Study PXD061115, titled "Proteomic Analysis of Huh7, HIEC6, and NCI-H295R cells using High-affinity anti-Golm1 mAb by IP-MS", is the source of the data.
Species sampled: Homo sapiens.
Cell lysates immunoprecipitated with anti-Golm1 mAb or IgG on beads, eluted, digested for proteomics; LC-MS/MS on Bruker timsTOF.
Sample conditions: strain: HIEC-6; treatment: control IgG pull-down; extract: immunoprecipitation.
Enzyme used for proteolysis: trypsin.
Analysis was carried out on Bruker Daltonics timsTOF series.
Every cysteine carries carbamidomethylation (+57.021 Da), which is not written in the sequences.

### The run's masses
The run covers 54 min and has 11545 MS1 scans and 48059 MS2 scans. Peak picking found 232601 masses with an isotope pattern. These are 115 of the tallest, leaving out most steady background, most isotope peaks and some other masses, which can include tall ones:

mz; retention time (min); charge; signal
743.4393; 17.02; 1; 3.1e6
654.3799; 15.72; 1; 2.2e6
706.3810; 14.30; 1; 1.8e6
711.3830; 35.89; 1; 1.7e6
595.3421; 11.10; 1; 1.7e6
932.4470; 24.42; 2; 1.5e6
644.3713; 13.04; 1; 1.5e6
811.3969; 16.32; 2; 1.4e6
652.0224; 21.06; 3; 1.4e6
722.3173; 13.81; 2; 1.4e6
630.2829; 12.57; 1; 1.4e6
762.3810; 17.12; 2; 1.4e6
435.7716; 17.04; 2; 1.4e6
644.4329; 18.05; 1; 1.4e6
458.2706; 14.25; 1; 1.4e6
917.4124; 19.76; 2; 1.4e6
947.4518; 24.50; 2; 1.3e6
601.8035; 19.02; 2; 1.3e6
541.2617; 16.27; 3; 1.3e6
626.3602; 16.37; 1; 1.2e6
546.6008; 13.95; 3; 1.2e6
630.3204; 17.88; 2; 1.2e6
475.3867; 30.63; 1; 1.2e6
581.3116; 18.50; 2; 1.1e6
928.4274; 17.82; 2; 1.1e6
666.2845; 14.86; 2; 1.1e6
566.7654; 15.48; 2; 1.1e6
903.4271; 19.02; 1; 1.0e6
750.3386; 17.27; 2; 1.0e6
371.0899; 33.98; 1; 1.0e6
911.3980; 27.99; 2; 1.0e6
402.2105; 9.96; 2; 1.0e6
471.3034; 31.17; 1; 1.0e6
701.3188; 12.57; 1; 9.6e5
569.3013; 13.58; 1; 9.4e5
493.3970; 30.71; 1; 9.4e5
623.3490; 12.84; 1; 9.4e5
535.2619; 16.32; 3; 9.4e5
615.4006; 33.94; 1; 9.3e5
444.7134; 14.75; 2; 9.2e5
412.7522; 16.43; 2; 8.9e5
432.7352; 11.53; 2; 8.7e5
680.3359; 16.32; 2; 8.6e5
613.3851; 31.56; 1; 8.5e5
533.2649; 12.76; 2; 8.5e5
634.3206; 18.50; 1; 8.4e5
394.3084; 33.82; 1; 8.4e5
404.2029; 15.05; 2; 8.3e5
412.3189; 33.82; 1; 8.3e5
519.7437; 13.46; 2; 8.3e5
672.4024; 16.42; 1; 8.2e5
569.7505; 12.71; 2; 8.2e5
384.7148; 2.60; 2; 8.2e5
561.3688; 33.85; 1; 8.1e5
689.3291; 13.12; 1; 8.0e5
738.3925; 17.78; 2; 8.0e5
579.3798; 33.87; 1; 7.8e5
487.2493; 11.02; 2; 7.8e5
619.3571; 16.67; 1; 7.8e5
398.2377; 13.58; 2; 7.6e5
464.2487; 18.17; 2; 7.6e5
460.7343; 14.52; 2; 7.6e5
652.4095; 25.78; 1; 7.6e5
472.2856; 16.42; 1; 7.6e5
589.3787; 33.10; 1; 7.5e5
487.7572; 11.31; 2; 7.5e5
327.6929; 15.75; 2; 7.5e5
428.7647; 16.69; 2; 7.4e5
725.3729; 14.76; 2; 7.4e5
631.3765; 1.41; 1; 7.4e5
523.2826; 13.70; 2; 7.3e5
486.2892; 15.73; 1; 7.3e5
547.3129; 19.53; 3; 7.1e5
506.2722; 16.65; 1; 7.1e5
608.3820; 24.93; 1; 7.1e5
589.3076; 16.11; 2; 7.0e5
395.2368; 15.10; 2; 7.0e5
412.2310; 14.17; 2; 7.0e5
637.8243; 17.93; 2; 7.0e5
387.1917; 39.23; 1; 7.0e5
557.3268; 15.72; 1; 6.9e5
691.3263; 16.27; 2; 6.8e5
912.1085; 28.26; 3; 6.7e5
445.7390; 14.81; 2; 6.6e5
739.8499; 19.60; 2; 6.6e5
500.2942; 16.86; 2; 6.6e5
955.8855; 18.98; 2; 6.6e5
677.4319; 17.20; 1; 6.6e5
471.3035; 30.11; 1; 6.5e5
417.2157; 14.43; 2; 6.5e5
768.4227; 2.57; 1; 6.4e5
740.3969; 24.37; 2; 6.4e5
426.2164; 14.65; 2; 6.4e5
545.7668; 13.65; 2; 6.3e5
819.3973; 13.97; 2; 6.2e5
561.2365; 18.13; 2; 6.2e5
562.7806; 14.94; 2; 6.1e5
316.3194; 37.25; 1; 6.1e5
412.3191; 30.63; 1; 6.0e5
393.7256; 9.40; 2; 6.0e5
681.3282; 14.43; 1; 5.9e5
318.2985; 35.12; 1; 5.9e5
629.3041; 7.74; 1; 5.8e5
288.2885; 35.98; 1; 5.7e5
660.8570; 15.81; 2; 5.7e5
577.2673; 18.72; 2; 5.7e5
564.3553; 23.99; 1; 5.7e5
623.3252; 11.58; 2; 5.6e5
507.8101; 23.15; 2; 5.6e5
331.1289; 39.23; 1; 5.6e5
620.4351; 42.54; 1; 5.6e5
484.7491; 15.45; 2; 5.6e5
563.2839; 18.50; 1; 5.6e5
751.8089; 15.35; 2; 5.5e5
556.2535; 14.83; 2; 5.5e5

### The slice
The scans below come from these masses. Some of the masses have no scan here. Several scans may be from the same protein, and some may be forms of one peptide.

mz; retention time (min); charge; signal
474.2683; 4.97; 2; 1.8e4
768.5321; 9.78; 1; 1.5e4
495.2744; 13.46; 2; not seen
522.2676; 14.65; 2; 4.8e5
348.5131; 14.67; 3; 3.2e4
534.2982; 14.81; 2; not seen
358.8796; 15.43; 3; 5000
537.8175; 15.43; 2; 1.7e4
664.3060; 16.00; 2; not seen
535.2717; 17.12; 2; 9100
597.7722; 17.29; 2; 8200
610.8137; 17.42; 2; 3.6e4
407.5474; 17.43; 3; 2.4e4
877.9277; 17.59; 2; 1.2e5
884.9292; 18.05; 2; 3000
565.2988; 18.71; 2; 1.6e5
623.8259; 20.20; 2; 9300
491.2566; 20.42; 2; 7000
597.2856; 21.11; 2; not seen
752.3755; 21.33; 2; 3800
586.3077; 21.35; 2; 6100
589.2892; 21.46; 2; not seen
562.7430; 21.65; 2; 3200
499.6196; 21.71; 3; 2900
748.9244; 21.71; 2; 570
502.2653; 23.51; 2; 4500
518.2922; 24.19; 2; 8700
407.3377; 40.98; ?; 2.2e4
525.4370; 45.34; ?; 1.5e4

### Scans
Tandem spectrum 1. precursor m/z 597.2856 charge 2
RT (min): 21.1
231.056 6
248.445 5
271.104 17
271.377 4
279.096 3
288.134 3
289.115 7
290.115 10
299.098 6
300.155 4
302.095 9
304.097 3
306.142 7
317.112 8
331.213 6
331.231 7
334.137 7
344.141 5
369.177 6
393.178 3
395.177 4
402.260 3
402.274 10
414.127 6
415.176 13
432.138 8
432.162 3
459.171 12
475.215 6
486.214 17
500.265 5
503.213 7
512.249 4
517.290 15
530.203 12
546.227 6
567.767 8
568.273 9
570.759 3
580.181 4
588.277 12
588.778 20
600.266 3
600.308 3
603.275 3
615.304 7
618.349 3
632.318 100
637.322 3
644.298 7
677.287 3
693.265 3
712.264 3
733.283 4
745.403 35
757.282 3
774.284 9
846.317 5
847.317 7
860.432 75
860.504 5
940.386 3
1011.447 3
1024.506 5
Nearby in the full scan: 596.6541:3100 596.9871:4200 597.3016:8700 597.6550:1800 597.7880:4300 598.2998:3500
Interpreted peaks: {"y3": 331.231, "y4": 402.274, "y5": 517.290, "y6": 632.318, "y7": 745.403, "y8": 860.432, "y9++": 512.249, "b2": 334.137, "y5-NH3": 500.265, "y6-NH3": 615.304, "b2-NH3": 317.112, "b3-NH3": 432.138, "b6-H2O": 774.284, "b7-NH3": 846.317, "a2": 306.142, "precursor-H2O++": 588.277, "precursor-NH3++": 588.778, "YD internal": 279.096, "DAI internal": 300.155, "DDA internal": 302.095, "DID internal": 344.141, "IDDA internal": 415.176, "DIDD internal": 459.171}
Best match: [Acetyl]-QYDIDDAIAK (prob. 80%)
Protein: Plectin (PLEC, Q15149), if the peptide is right

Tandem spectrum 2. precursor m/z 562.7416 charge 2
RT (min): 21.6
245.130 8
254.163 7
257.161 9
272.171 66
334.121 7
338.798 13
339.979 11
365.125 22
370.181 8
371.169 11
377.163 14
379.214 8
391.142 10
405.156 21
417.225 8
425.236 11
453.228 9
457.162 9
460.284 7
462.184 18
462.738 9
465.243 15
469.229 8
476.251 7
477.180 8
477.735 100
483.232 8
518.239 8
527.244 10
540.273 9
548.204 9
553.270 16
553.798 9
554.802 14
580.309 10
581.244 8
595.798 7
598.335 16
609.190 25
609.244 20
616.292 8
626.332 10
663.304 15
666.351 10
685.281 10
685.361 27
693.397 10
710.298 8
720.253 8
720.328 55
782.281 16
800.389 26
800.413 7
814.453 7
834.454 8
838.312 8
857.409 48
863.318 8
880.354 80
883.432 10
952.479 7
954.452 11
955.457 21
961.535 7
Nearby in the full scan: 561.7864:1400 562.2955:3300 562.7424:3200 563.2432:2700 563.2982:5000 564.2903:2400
Interpreted peaks: {"y2": 272.171, "y5": 663.304, "y6": 720.328, "y7": 880.354, "b2": 245.130, "b3": 405.156, "b4": 462.184, "b5": 609.244, "y7-NH3": 863.318, "a3": 377.163, "FCG internal": 365.125}
Best match: [Delta:H(2)C(2)]-AFCGFEDPR (prob. 90%)
Protein: Plectin (PLEC, Q15149)

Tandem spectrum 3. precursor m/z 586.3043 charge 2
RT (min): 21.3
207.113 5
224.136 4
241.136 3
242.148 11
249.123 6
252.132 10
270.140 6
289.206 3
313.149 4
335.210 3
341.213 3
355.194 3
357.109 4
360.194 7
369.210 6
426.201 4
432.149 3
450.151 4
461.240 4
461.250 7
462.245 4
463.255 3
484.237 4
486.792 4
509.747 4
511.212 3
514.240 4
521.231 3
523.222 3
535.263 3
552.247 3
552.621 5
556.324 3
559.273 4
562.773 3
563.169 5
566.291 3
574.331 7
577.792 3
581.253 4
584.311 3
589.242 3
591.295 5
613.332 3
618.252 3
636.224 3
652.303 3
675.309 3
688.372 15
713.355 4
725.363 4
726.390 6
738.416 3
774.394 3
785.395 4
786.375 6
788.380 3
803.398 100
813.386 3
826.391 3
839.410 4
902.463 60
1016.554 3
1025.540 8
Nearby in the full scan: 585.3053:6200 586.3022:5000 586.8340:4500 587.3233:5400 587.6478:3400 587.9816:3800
Interpreted peaks: {"y3": 360.194, "y4": 461.250, "y5": 574.331, "y6": 688.372, "y7": 803.398, "y8": 902.463, "b2": 270.140, "b3": 369.210, "b4": 484.237, "y5-H2O": 556.324, "y7-H2O": 785.395, "y7-NH3": 786.375, "b2-H2O": 252.132, "b5-NH3": 581.253, "a2": 242.148, "a3": 341.213, "precursor-NH3++": 577.792}
Best match: [Acetyl]-NLVDNITGQR (prob. 80%)
Protein: Plectin (PLEC, Q15149), if the peptide is right

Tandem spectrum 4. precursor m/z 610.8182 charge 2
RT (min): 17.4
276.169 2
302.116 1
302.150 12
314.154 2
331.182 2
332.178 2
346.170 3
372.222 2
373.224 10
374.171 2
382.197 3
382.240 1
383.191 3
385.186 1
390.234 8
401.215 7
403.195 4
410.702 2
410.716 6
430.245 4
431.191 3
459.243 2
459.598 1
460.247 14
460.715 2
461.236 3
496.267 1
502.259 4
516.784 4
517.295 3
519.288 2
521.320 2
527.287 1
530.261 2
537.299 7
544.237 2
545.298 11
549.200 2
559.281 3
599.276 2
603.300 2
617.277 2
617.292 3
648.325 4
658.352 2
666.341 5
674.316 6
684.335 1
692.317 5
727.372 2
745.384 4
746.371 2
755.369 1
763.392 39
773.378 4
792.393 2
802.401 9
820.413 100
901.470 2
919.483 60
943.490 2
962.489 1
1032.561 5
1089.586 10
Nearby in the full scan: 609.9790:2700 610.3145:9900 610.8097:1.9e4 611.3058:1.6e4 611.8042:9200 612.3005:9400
Interpreted peaks: {"y3": 390.234, "y4": 537.299, "y5": 666.341, "y6": 763.392, "y6++": 382.197, "y7": 820.413, "y7++": 410.716, "y8": 919.483, "y8++": 460.247, "y9": 1032.561, "y9++": 516.784, "y10": 1089.586, "y10++": 545.298, "b3": 302.150, "b4": 401.215, "b7": 684.335, "y3-H2O": 372.222, "y4-H2O": 519.288, "y5-H2O": 648.325, "y6-H2O": 745.384, "y6-NH3": 746.371, "y7-H2O": 802.401, "y8-H2O": 901.470, "a4": 373.224, "FK internal": 276.169, "PEF internal": 374.171, "VGPE internal": 383.191, "GPEF internal": 431.191, "PEFK internal": 502.259, "PEFKD internal": 617.292}
Best match: MGIVGPEFKDK (prob. 99%)
Protein: Plectin (PLEC, Q15149)

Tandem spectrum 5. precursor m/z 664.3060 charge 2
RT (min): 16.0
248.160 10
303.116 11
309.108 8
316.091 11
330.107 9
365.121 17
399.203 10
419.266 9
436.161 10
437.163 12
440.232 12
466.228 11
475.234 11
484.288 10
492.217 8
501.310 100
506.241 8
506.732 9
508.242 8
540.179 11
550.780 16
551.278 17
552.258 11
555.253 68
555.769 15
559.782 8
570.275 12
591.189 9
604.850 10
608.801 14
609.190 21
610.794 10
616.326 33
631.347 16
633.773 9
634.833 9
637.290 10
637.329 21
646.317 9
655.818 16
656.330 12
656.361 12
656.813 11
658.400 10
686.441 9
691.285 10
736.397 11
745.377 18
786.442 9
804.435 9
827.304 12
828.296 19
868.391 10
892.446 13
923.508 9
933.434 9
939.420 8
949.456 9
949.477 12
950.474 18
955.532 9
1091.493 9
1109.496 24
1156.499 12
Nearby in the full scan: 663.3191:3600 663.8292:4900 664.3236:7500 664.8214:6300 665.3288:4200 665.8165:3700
Interpreted peaks: {"y2": 248.160, "y4": 501.310, "y6": 745.377, "y7": 892.446, "y8": 949.477, "y8++": 475.234, "y9": 1109.496, "y9++": 555.253, "b4": 436.161, "b7": 827.304, "y4-NH3": 484.288, "y8-H2O++": 466.228, "y9-H2O": 1091.493}
Best match: AFCGFEDPRTK (prob. 99%)
Protein: Plectin (PLEC, Q15149)

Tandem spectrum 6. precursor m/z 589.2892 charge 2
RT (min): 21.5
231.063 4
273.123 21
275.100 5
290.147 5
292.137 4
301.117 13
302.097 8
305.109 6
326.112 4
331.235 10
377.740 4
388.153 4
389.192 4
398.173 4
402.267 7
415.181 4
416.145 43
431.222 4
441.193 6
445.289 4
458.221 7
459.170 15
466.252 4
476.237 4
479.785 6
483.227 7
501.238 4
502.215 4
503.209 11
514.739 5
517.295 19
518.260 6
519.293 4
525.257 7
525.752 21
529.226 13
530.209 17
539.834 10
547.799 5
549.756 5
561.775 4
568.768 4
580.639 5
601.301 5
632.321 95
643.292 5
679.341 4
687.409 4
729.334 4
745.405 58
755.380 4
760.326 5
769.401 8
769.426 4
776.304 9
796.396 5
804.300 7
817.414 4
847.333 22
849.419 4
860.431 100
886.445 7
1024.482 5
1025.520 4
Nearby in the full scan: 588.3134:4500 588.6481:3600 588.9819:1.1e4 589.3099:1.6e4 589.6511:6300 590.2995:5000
Interpreted peaks: none made
Best match: unassigned

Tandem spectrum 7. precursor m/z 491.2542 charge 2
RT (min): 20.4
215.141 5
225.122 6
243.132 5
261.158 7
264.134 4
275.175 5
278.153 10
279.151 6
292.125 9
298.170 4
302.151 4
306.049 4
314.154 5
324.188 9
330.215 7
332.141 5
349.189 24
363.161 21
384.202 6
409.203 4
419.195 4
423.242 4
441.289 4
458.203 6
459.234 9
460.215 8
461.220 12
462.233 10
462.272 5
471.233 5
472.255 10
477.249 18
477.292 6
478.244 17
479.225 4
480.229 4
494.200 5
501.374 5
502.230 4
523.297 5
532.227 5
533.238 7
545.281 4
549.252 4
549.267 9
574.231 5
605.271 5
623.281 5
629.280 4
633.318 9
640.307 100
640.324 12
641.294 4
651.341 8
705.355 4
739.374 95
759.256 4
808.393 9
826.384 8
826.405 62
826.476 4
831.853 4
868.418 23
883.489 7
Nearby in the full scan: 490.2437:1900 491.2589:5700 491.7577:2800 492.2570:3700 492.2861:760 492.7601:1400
Interpreted peaks: {"y2": 278.153, "y3": 349.189, "y4": 477.249, "y5": 640.307, "y6": 739.374, "y7": 826.405, "b2": 243.132, "b5": 633.318, "y4-H2O": 459.234, "y4-NH3": 460.215, "y5-NH3": 623.281, "y7-H2O": 808.393, "b2-H2O": 225.122, "b3-H2O": 324.188, "YQ-CO internal": 264.134, "YQ internal": 292.125, "YQA internal": 363.161, "VYQA internal": 462.233, "YQAM internal": 494.200}
Best match: [Acetyl]-LSVYQAMK (prob. 85%)
Protein: Plectin (PLEC, Q15149)

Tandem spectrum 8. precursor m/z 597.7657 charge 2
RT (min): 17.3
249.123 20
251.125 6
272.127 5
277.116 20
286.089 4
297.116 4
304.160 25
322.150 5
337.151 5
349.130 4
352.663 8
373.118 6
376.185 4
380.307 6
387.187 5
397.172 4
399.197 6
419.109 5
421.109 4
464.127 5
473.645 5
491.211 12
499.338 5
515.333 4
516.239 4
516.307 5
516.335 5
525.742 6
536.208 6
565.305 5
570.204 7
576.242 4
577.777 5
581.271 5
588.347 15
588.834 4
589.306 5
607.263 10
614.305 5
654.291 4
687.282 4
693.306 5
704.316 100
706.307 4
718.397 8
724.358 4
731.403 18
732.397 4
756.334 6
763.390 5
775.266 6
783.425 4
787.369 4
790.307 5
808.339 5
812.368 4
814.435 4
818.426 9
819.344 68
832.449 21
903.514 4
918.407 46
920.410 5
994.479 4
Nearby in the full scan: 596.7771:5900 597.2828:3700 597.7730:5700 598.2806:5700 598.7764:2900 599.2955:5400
Interpreted peaks: {"y2": 304.160, "y5": 607.263, "y6": 704.316, "y6++": 352.663, "y7": 819.344, "y8": 918.407, "b2": 277.116, "b3": 376.185, "b4": 491.211, "y6-NH3": 687.282, "a2": 249.123}
Best match: [Delta:H(2)C(2)]-SYVDPSTDER (prob. 70%)
Protein: Plectin (PLEC, Q15149), if the peptide is right

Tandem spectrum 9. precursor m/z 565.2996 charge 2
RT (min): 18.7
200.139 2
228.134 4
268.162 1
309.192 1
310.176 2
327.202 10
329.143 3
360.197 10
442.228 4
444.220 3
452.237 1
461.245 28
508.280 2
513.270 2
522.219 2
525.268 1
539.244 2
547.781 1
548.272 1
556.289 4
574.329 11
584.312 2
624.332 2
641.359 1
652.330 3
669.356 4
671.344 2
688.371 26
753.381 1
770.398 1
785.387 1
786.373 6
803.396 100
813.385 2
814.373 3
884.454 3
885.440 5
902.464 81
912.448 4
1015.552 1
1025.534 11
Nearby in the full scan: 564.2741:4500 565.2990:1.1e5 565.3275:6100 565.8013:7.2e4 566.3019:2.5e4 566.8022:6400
Interpreted peaks: {"y3": 360.197, "y4": 461.245, "y5": 574.329, "y6": 688.371, "y7": 803.396, "y8": 902.464, "y9": 1015.552, "y9++": 508.280, "b2": 228.134, "b3": 327.202, "b4": 442.228, "b6": 669.356, "b7": 770.398, "y4-NH3": 444.220, "y6-NH3": 671.344, "y7-H2O": 785.387, "y7-NH3": 786.373, "y8-H2O": 884.454, "y8-NH3": 885.440, "b3-H2O": 309.192, "b3-NH3": 310.176, "b5-NH3": 539.244, "b6-NH3": 652.330, "b7-NH3": 753.381, "a2": 200.139, "a6": 641.359, "precursor-H2O++": 556.289, "VDN internal": 329.143}
Best match: NLVDNITGQR (prob. 99%)
Protein: Plectin (PLEC, Q15149)

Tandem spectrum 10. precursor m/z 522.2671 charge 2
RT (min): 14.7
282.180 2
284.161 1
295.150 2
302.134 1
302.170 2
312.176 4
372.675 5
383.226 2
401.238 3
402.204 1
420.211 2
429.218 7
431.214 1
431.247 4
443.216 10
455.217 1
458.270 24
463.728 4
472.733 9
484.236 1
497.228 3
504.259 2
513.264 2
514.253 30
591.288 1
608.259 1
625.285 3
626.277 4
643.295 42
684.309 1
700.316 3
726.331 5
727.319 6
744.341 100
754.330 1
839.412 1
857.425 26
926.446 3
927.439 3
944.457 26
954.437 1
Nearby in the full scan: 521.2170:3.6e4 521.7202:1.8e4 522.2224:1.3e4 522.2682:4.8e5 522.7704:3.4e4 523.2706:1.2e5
Interpreted peaks: {"y2": 312.176, "y3": 443.216, "y4": 514.253, "y5": 643.295, "y6": 744.341, "y6++": 372.675, "y7": 857.425, "y7++": 429.218, "y8": 944.457, "y8++": 472.733, "b4": 401.238, "y2-NH3": 295.150, "y4-NH3": 497.228, "y5-H2O": 625.285, "y6-H2O": 726.331, "y6-NH3": 727.319, "y7-H2O": 839.412, "y7-H2O++": 420.211, "y8-H2O": 926.446, "y8-NH3": 927.439, "y8-H2O++": 463.728, "b3-H2O": 282.180, "b4-H2O": 383.226, "precursor-H2O++": 513.264, "SIT-H2O internal": 284.161, "TEA internal": 302.134, "SIT internal": 302.170, "SITE internal": 431.214}
Best match: VSITEAMHR (prob. 99%)
Protein: Plectin (PLEC, Q15149)

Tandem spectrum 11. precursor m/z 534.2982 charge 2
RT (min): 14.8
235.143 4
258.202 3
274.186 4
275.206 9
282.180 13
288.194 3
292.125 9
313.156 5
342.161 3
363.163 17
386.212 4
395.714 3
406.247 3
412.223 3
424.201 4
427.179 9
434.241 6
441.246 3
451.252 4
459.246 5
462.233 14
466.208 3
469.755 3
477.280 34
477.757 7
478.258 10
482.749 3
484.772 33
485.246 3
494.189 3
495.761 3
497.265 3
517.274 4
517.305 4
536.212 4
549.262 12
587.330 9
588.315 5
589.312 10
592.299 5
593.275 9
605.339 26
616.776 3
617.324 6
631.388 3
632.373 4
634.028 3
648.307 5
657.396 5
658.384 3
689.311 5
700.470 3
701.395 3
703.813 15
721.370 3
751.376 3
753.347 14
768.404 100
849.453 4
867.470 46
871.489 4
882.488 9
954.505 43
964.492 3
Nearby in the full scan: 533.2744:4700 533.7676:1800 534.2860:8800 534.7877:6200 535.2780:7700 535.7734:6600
Interpreted peaks: {"y2": 275.206, "y3": 406.247, "y4": 477.280, "y5": 605.339, "y6": 768.404, "y7": 867.470, "y7++": 434.241, "y8": 954.505, "y8++": 477.757, "y5-NH3": 588.315, "y6-NH3": 751.376, "b3-H2O": 282.180, "YQA internal": 363.163, "VYQA internal": 462.233}
Best match: LSVYQAMKK (prob. 99%)
Protein: Plectin (PLEC, Q15149)

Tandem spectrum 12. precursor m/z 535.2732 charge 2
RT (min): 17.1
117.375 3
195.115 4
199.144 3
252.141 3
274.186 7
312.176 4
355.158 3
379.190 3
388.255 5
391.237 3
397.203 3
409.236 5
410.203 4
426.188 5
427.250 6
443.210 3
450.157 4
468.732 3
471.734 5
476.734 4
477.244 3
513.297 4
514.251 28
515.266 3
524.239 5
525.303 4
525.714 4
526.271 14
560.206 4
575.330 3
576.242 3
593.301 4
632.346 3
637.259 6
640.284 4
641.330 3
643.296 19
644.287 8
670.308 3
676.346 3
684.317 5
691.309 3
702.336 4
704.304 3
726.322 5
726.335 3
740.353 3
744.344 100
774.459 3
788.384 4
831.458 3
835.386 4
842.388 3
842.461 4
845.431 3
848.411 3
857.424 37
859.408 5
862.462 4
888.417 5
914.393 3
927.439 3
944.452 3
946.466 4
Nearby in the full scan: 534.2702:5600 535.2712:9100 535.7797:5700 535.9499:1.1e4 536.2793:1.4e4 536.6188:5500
Relative to scan 10, the neutral mass is about 26.01 Da heavier. The peaks in common include scan 10's y2, y3, y4, y5, y6, y7 and y8. Shifted by that mass: scan 10's b4 to 427.250.
Interpreted peaks: {"y2": 312.176, "y3": 443.210, "y4": 514.251, "y5": 643.296, "y6": 744.344, "y7": 857.424, "y8": 944.452, "b4": 427.250, "y3-NH3": 426.188, "y6-H2O": 726.335, "y8-NH3": 927.439, "b2-H2O": 195.115, "b4-H2O": 409.236, "b7-H2O": 740.353, "precursor-H2O++": 526.271}
Best match: [Delta:H(2)C(2)]-VSITEAMHR (prob. 90%)
Protein: Plectin (PLEC, Q15149)

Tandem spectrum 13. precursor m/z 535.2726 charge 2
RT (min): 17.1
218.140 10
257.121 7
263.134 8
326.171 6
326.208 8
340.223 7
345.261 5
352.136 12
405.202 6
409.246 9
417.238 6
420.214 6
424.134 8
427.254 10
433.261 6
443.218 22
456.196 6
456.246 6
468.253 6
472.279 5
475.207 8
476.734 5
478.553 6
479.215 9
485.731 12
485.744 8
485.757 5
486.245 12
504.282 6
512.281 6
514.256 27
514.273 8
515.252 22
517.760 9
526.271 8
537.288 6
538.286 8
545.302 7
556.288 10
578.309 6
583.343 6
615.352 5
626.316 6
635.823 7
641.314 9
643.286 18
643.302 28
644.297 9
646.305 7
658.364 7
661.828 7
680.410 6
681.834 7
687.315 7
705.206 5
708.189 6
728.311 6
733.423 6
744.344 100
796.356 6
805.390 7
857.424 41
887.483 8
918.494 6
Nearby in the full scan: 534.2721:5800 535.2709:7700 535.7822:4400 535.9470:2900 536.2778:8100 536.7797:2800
Same precursor as scan 12 and at about the same time. Shared peaks include scan 12's b4, y3, y4, y5, y6 and y7.
Interpreted peaks: {"y3": 443.218, "y4": 514.256, "y5": 643.302, "y6": 744.344, "y7": 857.424, "b3": 326.208, "b4": 427.254, "b5": 556.288, "y7-H2O++": 420.214, "b4-H2O": 409.246, "b5-H2O": 538.286, "precursor-H2O++": 526.271}
Best match: [Delta:H(2)C(2)]-VSITEAMHR (prob. 70%)
Protein: Plectin (PLEC, Q15149), if the peptide is right

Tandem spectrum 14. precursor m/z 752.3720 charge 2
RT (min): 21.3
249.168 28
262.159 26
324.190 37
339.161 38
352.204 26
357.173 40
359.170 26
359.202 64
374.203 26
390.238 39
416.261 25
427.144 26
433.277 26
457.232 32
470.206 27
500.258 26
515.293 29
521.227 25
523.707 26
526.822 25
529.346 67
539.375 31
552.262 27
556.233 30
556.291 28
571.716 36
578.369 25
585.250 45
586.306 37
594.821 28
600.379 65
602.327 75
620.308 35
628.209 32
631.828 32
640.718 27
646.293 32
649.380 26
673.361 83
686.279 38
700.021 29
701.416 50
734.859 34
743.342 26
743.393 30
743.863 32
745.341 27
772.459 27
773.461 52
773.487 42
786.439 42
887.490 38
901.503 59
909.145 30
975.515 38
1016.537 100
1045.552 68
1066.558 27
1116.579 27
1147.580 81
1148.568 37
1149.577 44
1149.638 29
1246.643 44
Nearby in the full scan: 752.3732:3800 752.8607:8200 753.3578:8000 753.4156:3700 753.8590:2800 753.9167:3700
Interpreted peaks: {"y3": 416.261, "y4": 529.346, "y5": 600.379, "y7": 772.459, "y8": 901.503, "y9": 1016.537, "y10": 1147.580, "y11": 1246.643, "b3": 357.173, "y9-NH3++": 500.258, "b3-H2O": 339.161, "b4-H2O": 470.206, "precursor-NH3++": 743.863}
Best match: [Acetyl]-SQVMDEATALQLR (prob. 80%)
Protein: Plectin (PLEC, Q15149), if the peptide is right

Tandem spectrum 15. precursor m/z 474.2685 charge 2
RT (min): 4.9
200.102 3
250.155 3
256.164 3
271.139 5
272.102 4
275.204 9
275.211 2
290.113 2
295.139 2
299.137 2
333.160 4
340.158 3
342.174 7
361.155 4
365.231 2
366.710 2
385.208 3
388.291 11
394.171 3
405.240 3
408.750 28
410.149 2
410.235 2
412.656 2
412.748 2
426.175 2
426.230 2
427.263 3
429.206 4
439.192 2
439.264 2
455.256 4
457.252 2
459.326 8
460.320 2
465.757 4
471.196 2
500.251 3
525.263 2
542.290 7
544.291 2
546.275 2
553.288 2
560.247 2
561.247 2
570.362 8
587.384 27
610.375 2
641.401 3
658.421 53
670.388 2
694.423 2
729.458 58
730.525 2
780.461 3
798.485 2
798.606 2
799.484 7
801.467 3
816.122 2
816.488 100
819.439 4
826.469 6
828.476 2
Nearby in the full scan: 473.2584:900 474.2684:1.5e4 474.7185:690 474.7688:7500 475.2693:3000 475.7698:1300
Interpreted peaks: {"y2": 275.204, "y3": 388.291, "y4": 459.326, "y5": 587.384, "y6": 658.421, "y7": 729.458, "y7++": 365.231, "y8": 816.488, "y8++": 408.750, "b3": 290.113, "b4": 361.155, "b6": 560.247, "y5-NH3": 570.362, "y6-NH3": 641.401, "y8-H2O": 798.485, "b3-H2O": 272.102, "b5-H2O": 471.196, "a4": 333.160, "precursor-NH3++": 465.757, "AQ internal": 200.102, "AAQ internal": 271.139, "AAQA internal": 342.174}
Best match: MSAAQALKK (prob. 99%)
Protein: Plectin (PLEC, Q15149)

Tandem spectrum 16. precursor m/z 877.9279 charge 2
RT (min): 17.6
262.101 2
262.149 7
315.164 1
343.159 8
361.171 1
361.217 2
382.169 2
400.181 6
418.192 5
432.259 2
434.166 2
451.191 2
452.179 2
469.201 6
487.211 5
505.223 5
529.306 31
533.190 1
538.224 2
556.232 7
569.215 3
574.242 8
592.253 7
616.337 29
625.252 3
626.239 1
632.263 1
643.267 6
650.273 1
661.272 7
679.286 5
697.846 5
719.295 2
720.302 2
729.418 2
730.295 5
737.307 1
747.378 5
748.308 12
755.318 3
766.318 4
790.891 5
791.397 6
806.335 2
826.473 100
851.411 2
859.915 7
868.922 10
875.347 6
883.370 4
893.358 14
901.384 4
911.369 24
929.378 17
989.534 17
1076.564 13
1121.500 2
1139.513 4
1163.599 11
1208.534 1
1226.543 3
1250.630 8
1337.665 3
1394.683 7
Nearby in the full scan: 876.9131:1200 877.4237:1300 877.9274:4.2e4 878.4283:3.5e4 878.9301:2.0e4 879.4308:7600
Interpreted peaks: {"y2": 262.149, "y3": 361.217, "y5": 529.306, "y6": 616.337, "y7": 729.418, "y8": 826.473, "y9": 989.534, "y10": 1076.564, "y11": 1163.599, "y12": 1250.630, "y13": 1337.665, "y14": 1394.683, "y14++": 697.846, "y15++": 747.378, "y16++": 790.891, "b3": 262.101, "b4": 361.171, "b5": 418.192, "b6": 505.223, "b7": 592.253, "b8": 679.286, "b9": 766.318, "b10": 929.378, "b12": 1139.513, "b13": 1226.543, "b4-H2O": 343.159, "b5-H2O": 400.181, "b6-H2O": 487.211, "b7-H2O": 574.242, "b8-H2O": 661.272, "b9-H2O": 748.308, "b10-H2O": 911.369, "b12-H2O": 1121.500, "b13-H2O": 1208.534, "a10": 901.384, "precursor-H2O++": 868.922, "y16++ 13C": 791.397}
Best match: SSSVGSSSSYPISPAVSR (prob. 99%)
Protein: Plectin (PLEC, Q15149)

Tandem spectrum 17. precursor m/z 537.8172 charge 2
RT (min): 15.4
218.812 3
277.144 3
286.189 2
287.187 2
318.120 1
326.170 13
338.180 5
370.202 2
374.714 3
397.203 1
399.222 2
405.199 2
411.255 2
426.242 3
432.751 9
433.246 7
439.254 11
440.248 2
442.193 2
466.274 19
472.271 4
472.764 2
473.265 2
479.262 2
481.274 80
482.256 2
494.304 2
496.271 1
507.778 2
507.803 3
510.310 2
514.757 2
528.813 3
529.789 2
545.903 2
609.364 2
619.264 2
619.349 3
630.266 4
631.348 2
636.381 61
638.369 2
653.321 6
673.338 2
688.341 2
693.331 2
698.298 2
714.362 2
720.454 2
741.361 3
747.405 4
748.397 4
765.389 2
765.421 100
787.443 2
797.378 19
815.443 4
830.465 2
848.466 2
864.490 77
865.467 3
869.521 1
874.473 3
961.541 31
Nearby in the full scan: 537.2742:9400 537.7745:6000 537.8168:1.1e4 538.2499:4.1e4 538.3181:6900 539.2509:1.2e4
Interpreted peaks: {"y3": 466.274, "y5": 636.381, "y6": 765.421, "y7": 864.490, "y7++": 432.751, "y8": 961.541, "y8++": 481.274, "b4": 439.254, "b6": 609.364, "y2-NH3": 286.189, "y5-NH3": 619.349, "y6-H2O": 747.405, "y6-NH3": 748.397, "y8-H2O++": 472.271, "y8-NH3++": 472.764, "a4": 411.255, "precursor-H2O++": 528.813, "PVE internal": 326.170, "VEVA internal": 399.222, "PVEVA internal": 496.271}
Best match: LPVEVAYKR (prob. 98%)
Protein: Plectin (PLEC, Q15149)

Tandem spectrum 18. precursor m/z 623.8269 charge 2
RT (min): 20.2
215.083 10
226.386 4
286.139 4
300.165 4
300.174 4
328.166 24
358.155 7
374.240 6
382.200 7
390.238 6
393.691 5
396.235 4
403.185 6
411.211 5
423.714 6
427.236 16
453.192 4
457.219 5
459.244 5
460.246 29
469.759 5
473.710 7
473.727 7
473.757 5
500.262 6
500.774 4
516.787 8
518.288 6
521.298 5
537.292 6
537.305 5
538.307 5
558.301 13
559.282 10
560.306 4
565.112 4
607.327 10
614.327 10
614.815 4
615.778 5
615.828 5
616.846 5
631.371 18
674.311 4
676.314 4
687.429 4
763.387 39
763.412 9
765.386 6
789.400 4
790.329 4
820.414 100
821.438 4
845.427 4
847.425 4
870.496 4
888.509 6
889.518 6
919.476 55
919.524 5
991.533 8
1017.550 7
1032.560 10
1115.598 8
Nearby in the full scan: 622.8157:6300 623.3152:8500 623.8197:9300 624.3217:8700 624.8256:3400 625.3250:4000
Interpreted peaks: none made
Best match: not identified

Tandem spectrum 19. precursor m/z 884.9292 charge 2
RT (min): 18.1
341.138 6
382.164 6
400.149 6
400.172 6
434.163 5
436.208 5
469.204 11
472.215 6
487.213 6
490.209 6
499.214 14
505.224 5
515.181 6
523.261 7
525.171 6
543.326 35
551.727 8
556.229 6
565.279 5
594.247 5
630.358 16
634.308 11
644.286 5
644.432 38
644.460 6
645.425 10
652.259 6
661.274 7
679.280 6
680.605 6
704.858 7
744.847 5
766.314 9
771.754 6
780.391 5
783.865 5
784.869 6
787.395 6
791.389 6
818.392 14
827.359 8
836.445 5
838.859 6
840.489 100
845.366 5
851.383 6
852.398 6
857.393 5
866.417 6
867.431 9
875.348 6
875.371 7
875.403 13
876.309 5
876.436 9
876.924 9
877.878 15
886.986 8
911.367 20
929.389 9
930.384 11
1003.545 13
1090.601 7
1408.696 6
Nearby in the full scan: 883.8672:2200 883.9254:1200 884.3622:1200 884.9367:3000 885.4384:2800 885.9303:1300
Interpreted peaks: {"y5": 543.326, "y6": 630.358, "y8": 840.489, "y9": 1003.545, "y10": 1090.601, "y14": 1408.696, "y14++": 704.858, "b6": 505.224, "b8": 679.280, "b9": 766.314, "b10": 929.389, "b6-H2O": 487.213, "b8-H2O": 661.274, "b10-H2O": 911.367, "precursor-NH3++": 876.436}
Best match: SSSVGSSSSYPISPAVSR[Methyl] (prob. 35%)
Protein: Plectin (PLEC, Q15149), if the peptide is right

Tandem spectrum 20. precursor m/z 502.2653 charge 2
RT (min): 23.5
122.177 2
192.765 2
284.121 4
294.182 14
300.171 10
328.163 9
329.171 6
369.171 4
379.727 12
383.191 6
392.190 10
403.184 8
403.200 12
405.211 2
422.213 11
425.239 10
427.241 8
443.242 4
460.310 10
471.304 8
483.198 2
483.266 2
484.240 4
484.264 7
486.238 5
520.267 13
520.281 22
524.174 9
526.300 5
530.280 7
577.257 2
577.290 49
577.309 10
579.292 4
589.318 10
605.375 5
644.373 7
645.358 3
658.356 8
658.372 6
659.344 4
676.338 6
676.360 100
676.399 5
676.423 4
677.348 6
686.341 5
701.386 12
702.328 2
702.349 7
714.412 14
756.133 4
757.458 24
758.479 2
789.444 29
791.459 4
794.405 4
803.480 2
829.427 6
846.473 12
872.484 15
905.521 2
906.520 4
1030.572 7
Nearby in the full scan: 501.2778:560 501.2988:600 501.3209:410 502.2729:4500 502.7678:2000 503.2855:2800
Interpreted peaks: {"y2": 294.182, "y4": 520.281, "y5": 577.290, "y6": 676.360, "y7": 789.444, "y8": 846.473, "b3": 328.163, "b4": 427.241, "b5": 484.264, "y3-H2O": 405.211, "y6-H2O": 658.356, "y6-NH3": 659.344, "a3": 300.171, "VGPE internal": 383.191}
Best match: [Delta:H(2)C(2)]-MGIVGPEFK (prob. 85%)
Protein: Plectin (PLEC, Q15149)

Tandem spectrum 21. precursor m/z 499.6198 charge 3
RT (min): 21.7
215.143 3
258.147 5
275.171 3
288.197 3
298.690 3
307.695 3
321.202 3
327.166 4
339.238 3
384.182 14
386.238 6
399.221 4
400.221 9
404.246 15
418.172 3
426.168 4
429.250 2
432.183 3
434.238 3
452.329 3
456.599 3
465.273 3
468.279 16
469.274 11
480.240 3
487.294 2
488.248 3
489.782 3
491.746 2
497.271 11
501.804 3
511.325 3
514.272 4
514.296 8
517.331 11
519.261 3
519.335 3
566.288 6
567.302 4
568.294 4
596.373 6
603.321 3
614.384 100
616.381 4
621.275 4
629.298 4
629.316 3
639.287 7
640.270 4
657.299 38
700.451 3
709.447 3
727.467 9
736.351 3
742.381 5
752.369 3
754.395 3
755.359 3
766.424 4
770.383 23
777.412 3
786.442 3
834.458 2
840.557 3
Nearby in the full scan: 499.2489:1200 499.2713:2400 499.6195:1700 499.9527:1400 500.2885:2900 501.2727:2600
Interpreted peaks: {"y3": 404.246, "y4": 517.331, "y5": 614.384, "y5++": 307.695, "y6": 727.467, "y7": 840.557, "b3": 327.166, "b4": 384.182, "b5": 497.271, "b6": 657.299, "b7": 770.383, "y2-H2O": 258.147, "y3-H2O": 386.238, "y5-H2O": 596.373, "y5-H2O++": 298.690, "y6-H2O": 709.447, "b5-NH3": 480.240, "b6-H2O": 639.287, "b6-NH3": 640.270, "b7-H2O": 752.369, "a5": 469.274, "PLK internal": 339.238, "PLKE internal": 468.279}
Best match: PQTGLCLLPLKEK (prob. 99%)
Protein: Plectin (PLEC, Q15149)

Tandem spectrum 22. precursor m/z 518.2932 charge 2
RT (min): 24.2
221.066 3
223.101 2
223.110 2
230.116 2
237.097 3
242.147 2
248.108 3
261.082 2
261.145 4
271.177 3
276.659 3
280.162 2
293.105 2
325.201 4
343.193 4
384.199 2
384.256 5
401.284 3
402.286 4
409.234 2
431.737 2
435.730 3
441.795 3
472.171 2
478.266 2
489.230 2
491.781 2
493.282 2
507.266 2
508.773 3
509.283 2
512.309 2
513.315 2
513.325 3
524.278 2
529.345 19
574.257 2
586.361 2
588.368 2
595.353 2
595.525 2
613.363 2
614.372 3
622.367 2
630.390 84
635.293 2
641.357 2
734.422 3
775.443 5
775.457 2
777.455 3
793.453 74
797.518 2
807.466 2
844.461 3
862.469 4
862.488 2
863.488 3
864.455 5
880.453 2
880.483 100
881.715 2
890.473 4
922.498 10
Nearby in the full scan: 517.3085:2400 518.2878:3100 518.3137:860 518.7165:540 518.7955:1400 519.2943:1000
Interpreted peaks: {"y3": 401.284, "y4": 529.345, "y5": 630.390, "y6": 793.453, "y7": 880.483, "b5": 635.293, "y2-NH3": 271.177, "y3-NH3": 384.256, "y4-NH3": 512.309, "y5-NH3": 613.363, "y6-H2O": 775.443, "y7-H2O": 862.469, "y7-H2O++": 431.737, "b4-H2O": 489.230, "precursor-H2O++": 509.283, "QL internal": 242.147, "TQL internal": 343.193}
Best match: [Acetyl]-LSYTQLLR (prob. 85%)
Protein: Plectin (PLEC, Q15149)

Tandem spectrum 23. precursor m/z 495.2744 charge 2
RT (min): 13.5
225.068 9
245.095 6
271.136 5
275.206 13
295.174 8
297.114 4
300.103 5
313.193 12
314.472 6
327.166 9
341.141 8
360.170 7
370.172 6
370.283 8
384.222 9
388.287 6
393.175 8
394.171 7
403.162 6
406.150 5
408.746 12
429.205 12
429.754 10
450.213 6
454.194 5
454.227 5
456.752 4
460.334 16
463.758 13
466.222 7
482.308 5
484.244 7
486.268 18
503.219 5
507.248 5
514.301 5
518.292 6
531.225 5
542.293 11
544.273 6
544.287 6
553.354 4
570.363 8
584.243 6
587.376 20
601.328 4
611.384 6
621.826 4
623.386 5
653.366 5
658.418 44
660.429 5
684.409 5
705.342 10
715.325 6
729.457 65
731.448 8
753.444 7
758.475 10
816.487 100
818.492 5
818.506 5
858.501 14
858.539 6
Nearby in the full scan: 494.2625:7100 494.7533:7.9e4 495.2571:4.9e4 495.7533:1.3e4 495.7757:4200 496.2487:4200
Compared with scan 15, the neutral mass is about 42.01 Da heavier. Recurring here: that scan's y2, y3, y5, y6, y7, y8 and y8++. Moved by the same mass: that scan's b4 to 403.162.
Interpreted peaks: {"y2": 275.206, "y3": 388.287, "y5": 587.376, "y6": 658.418, "y7": 729.457, "y8": 816.487, "y8++": 408.746, "b4": 403.162, "b5": 531.225, "b7": 715.325, "y5-NH3": 570.363, "b6-H2O": 584.243, "precursor-H2O++": 486.268, "AAQ internal": 271.136, "AQAL internal": 384.222}
Best match: [Delta:H(2)C(2)]-M[Oxidation]SAAQALKK (prob. 90%)
Protein: Plectin (PLEC, Q15149)

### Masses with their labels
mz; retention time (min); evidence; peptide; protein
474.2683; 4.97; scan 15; MSAAQALKK; PLEC
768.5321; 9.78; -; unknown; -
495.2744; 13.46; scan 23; [Delta:H(2)C(2)]-M[Oxidation]SAAQALKK; PLEC
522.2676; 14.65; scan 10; VSITEAMHR; PLEC
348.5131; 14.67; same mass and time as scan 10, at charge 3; VSITEAMHR; PLEC
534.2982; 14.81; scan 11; LSVYQAMKK; PLEC
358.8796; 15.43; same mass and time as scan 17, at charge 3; LPVEVAYKR; PLEC
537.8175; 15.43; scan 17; LPVEVAYKR; PLEC
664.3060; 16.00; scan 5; AFCGFEDPRTK; PLEC
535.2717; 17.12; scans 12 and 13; [Delta:H(2)C(2)]-VSITEAMHR; PLEC
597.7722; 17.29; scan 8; [Delta:H(2)C(2)]-SYVDPSTDER (uncertain); PLEC, if the peptide is right
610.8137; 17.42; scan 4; MGIVGPEFKDK; PLEC
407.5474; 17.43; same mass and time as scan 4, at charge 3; MGIVGPEFKDK; PLEC
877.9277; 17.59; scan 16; SSSVGSSSSYPISPAVSR; PLEC
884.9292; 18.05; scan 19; SSSVGSSSSYPISPAVSR[Methyl] (only a guess); PLEC, if the peptide is right
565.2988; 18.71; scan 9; NLVDNITGQR; PLEC
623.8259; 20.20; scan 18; unknown; -
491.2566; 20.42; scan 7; [Acetyl]-LSVYQAMK; PLEC
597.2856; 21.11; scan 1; [Acetyl]-QYDIDDAIAK (uncertain); PLEC, if the peptide is right
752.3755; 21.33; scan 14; [Acetyl]-SQVMDEATALQLR (uncertain); PLEC, if the peptide is right
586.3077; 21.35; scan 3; [Acetyl]-NLVDNITGQR (uncertain); PLEC, if the peptide is right
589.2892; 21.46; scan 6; unknown; -
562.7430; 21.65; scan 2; [Delta:H(2)C(2)]-AFCGFEDPR; PLEC
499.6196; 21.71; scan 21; PQTGLCLLPLKEK; PLEC
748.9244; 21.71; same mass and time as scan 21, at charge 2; PQTGLCLLPLKEK; PLEC
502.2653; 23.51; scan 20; [Delta:H(2)C(2)]-MGIVGPEFK; PLEC
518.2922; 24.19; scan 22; [Acetyl]-LSYTQLLR; PLEC
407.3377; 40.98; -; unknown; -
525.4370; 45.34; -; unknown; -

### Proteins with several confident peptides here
- Scans 2, 4, 5, 7, 9, 10, 11, 12, 15, 16, 17, 20, 21, 22 and 23: 13 peptides of Plectin (PLEC, Q15149). These scans cover residues 3992-3999, 4084-4092, 4130-4140, 4198-4206, 4249-4261, 4384-4401, 4429-4447, 4492-4502 and 4505-4513 of its 4684 residues. Scans 1, 3, 8, 13, 14 and 19 may belong here too.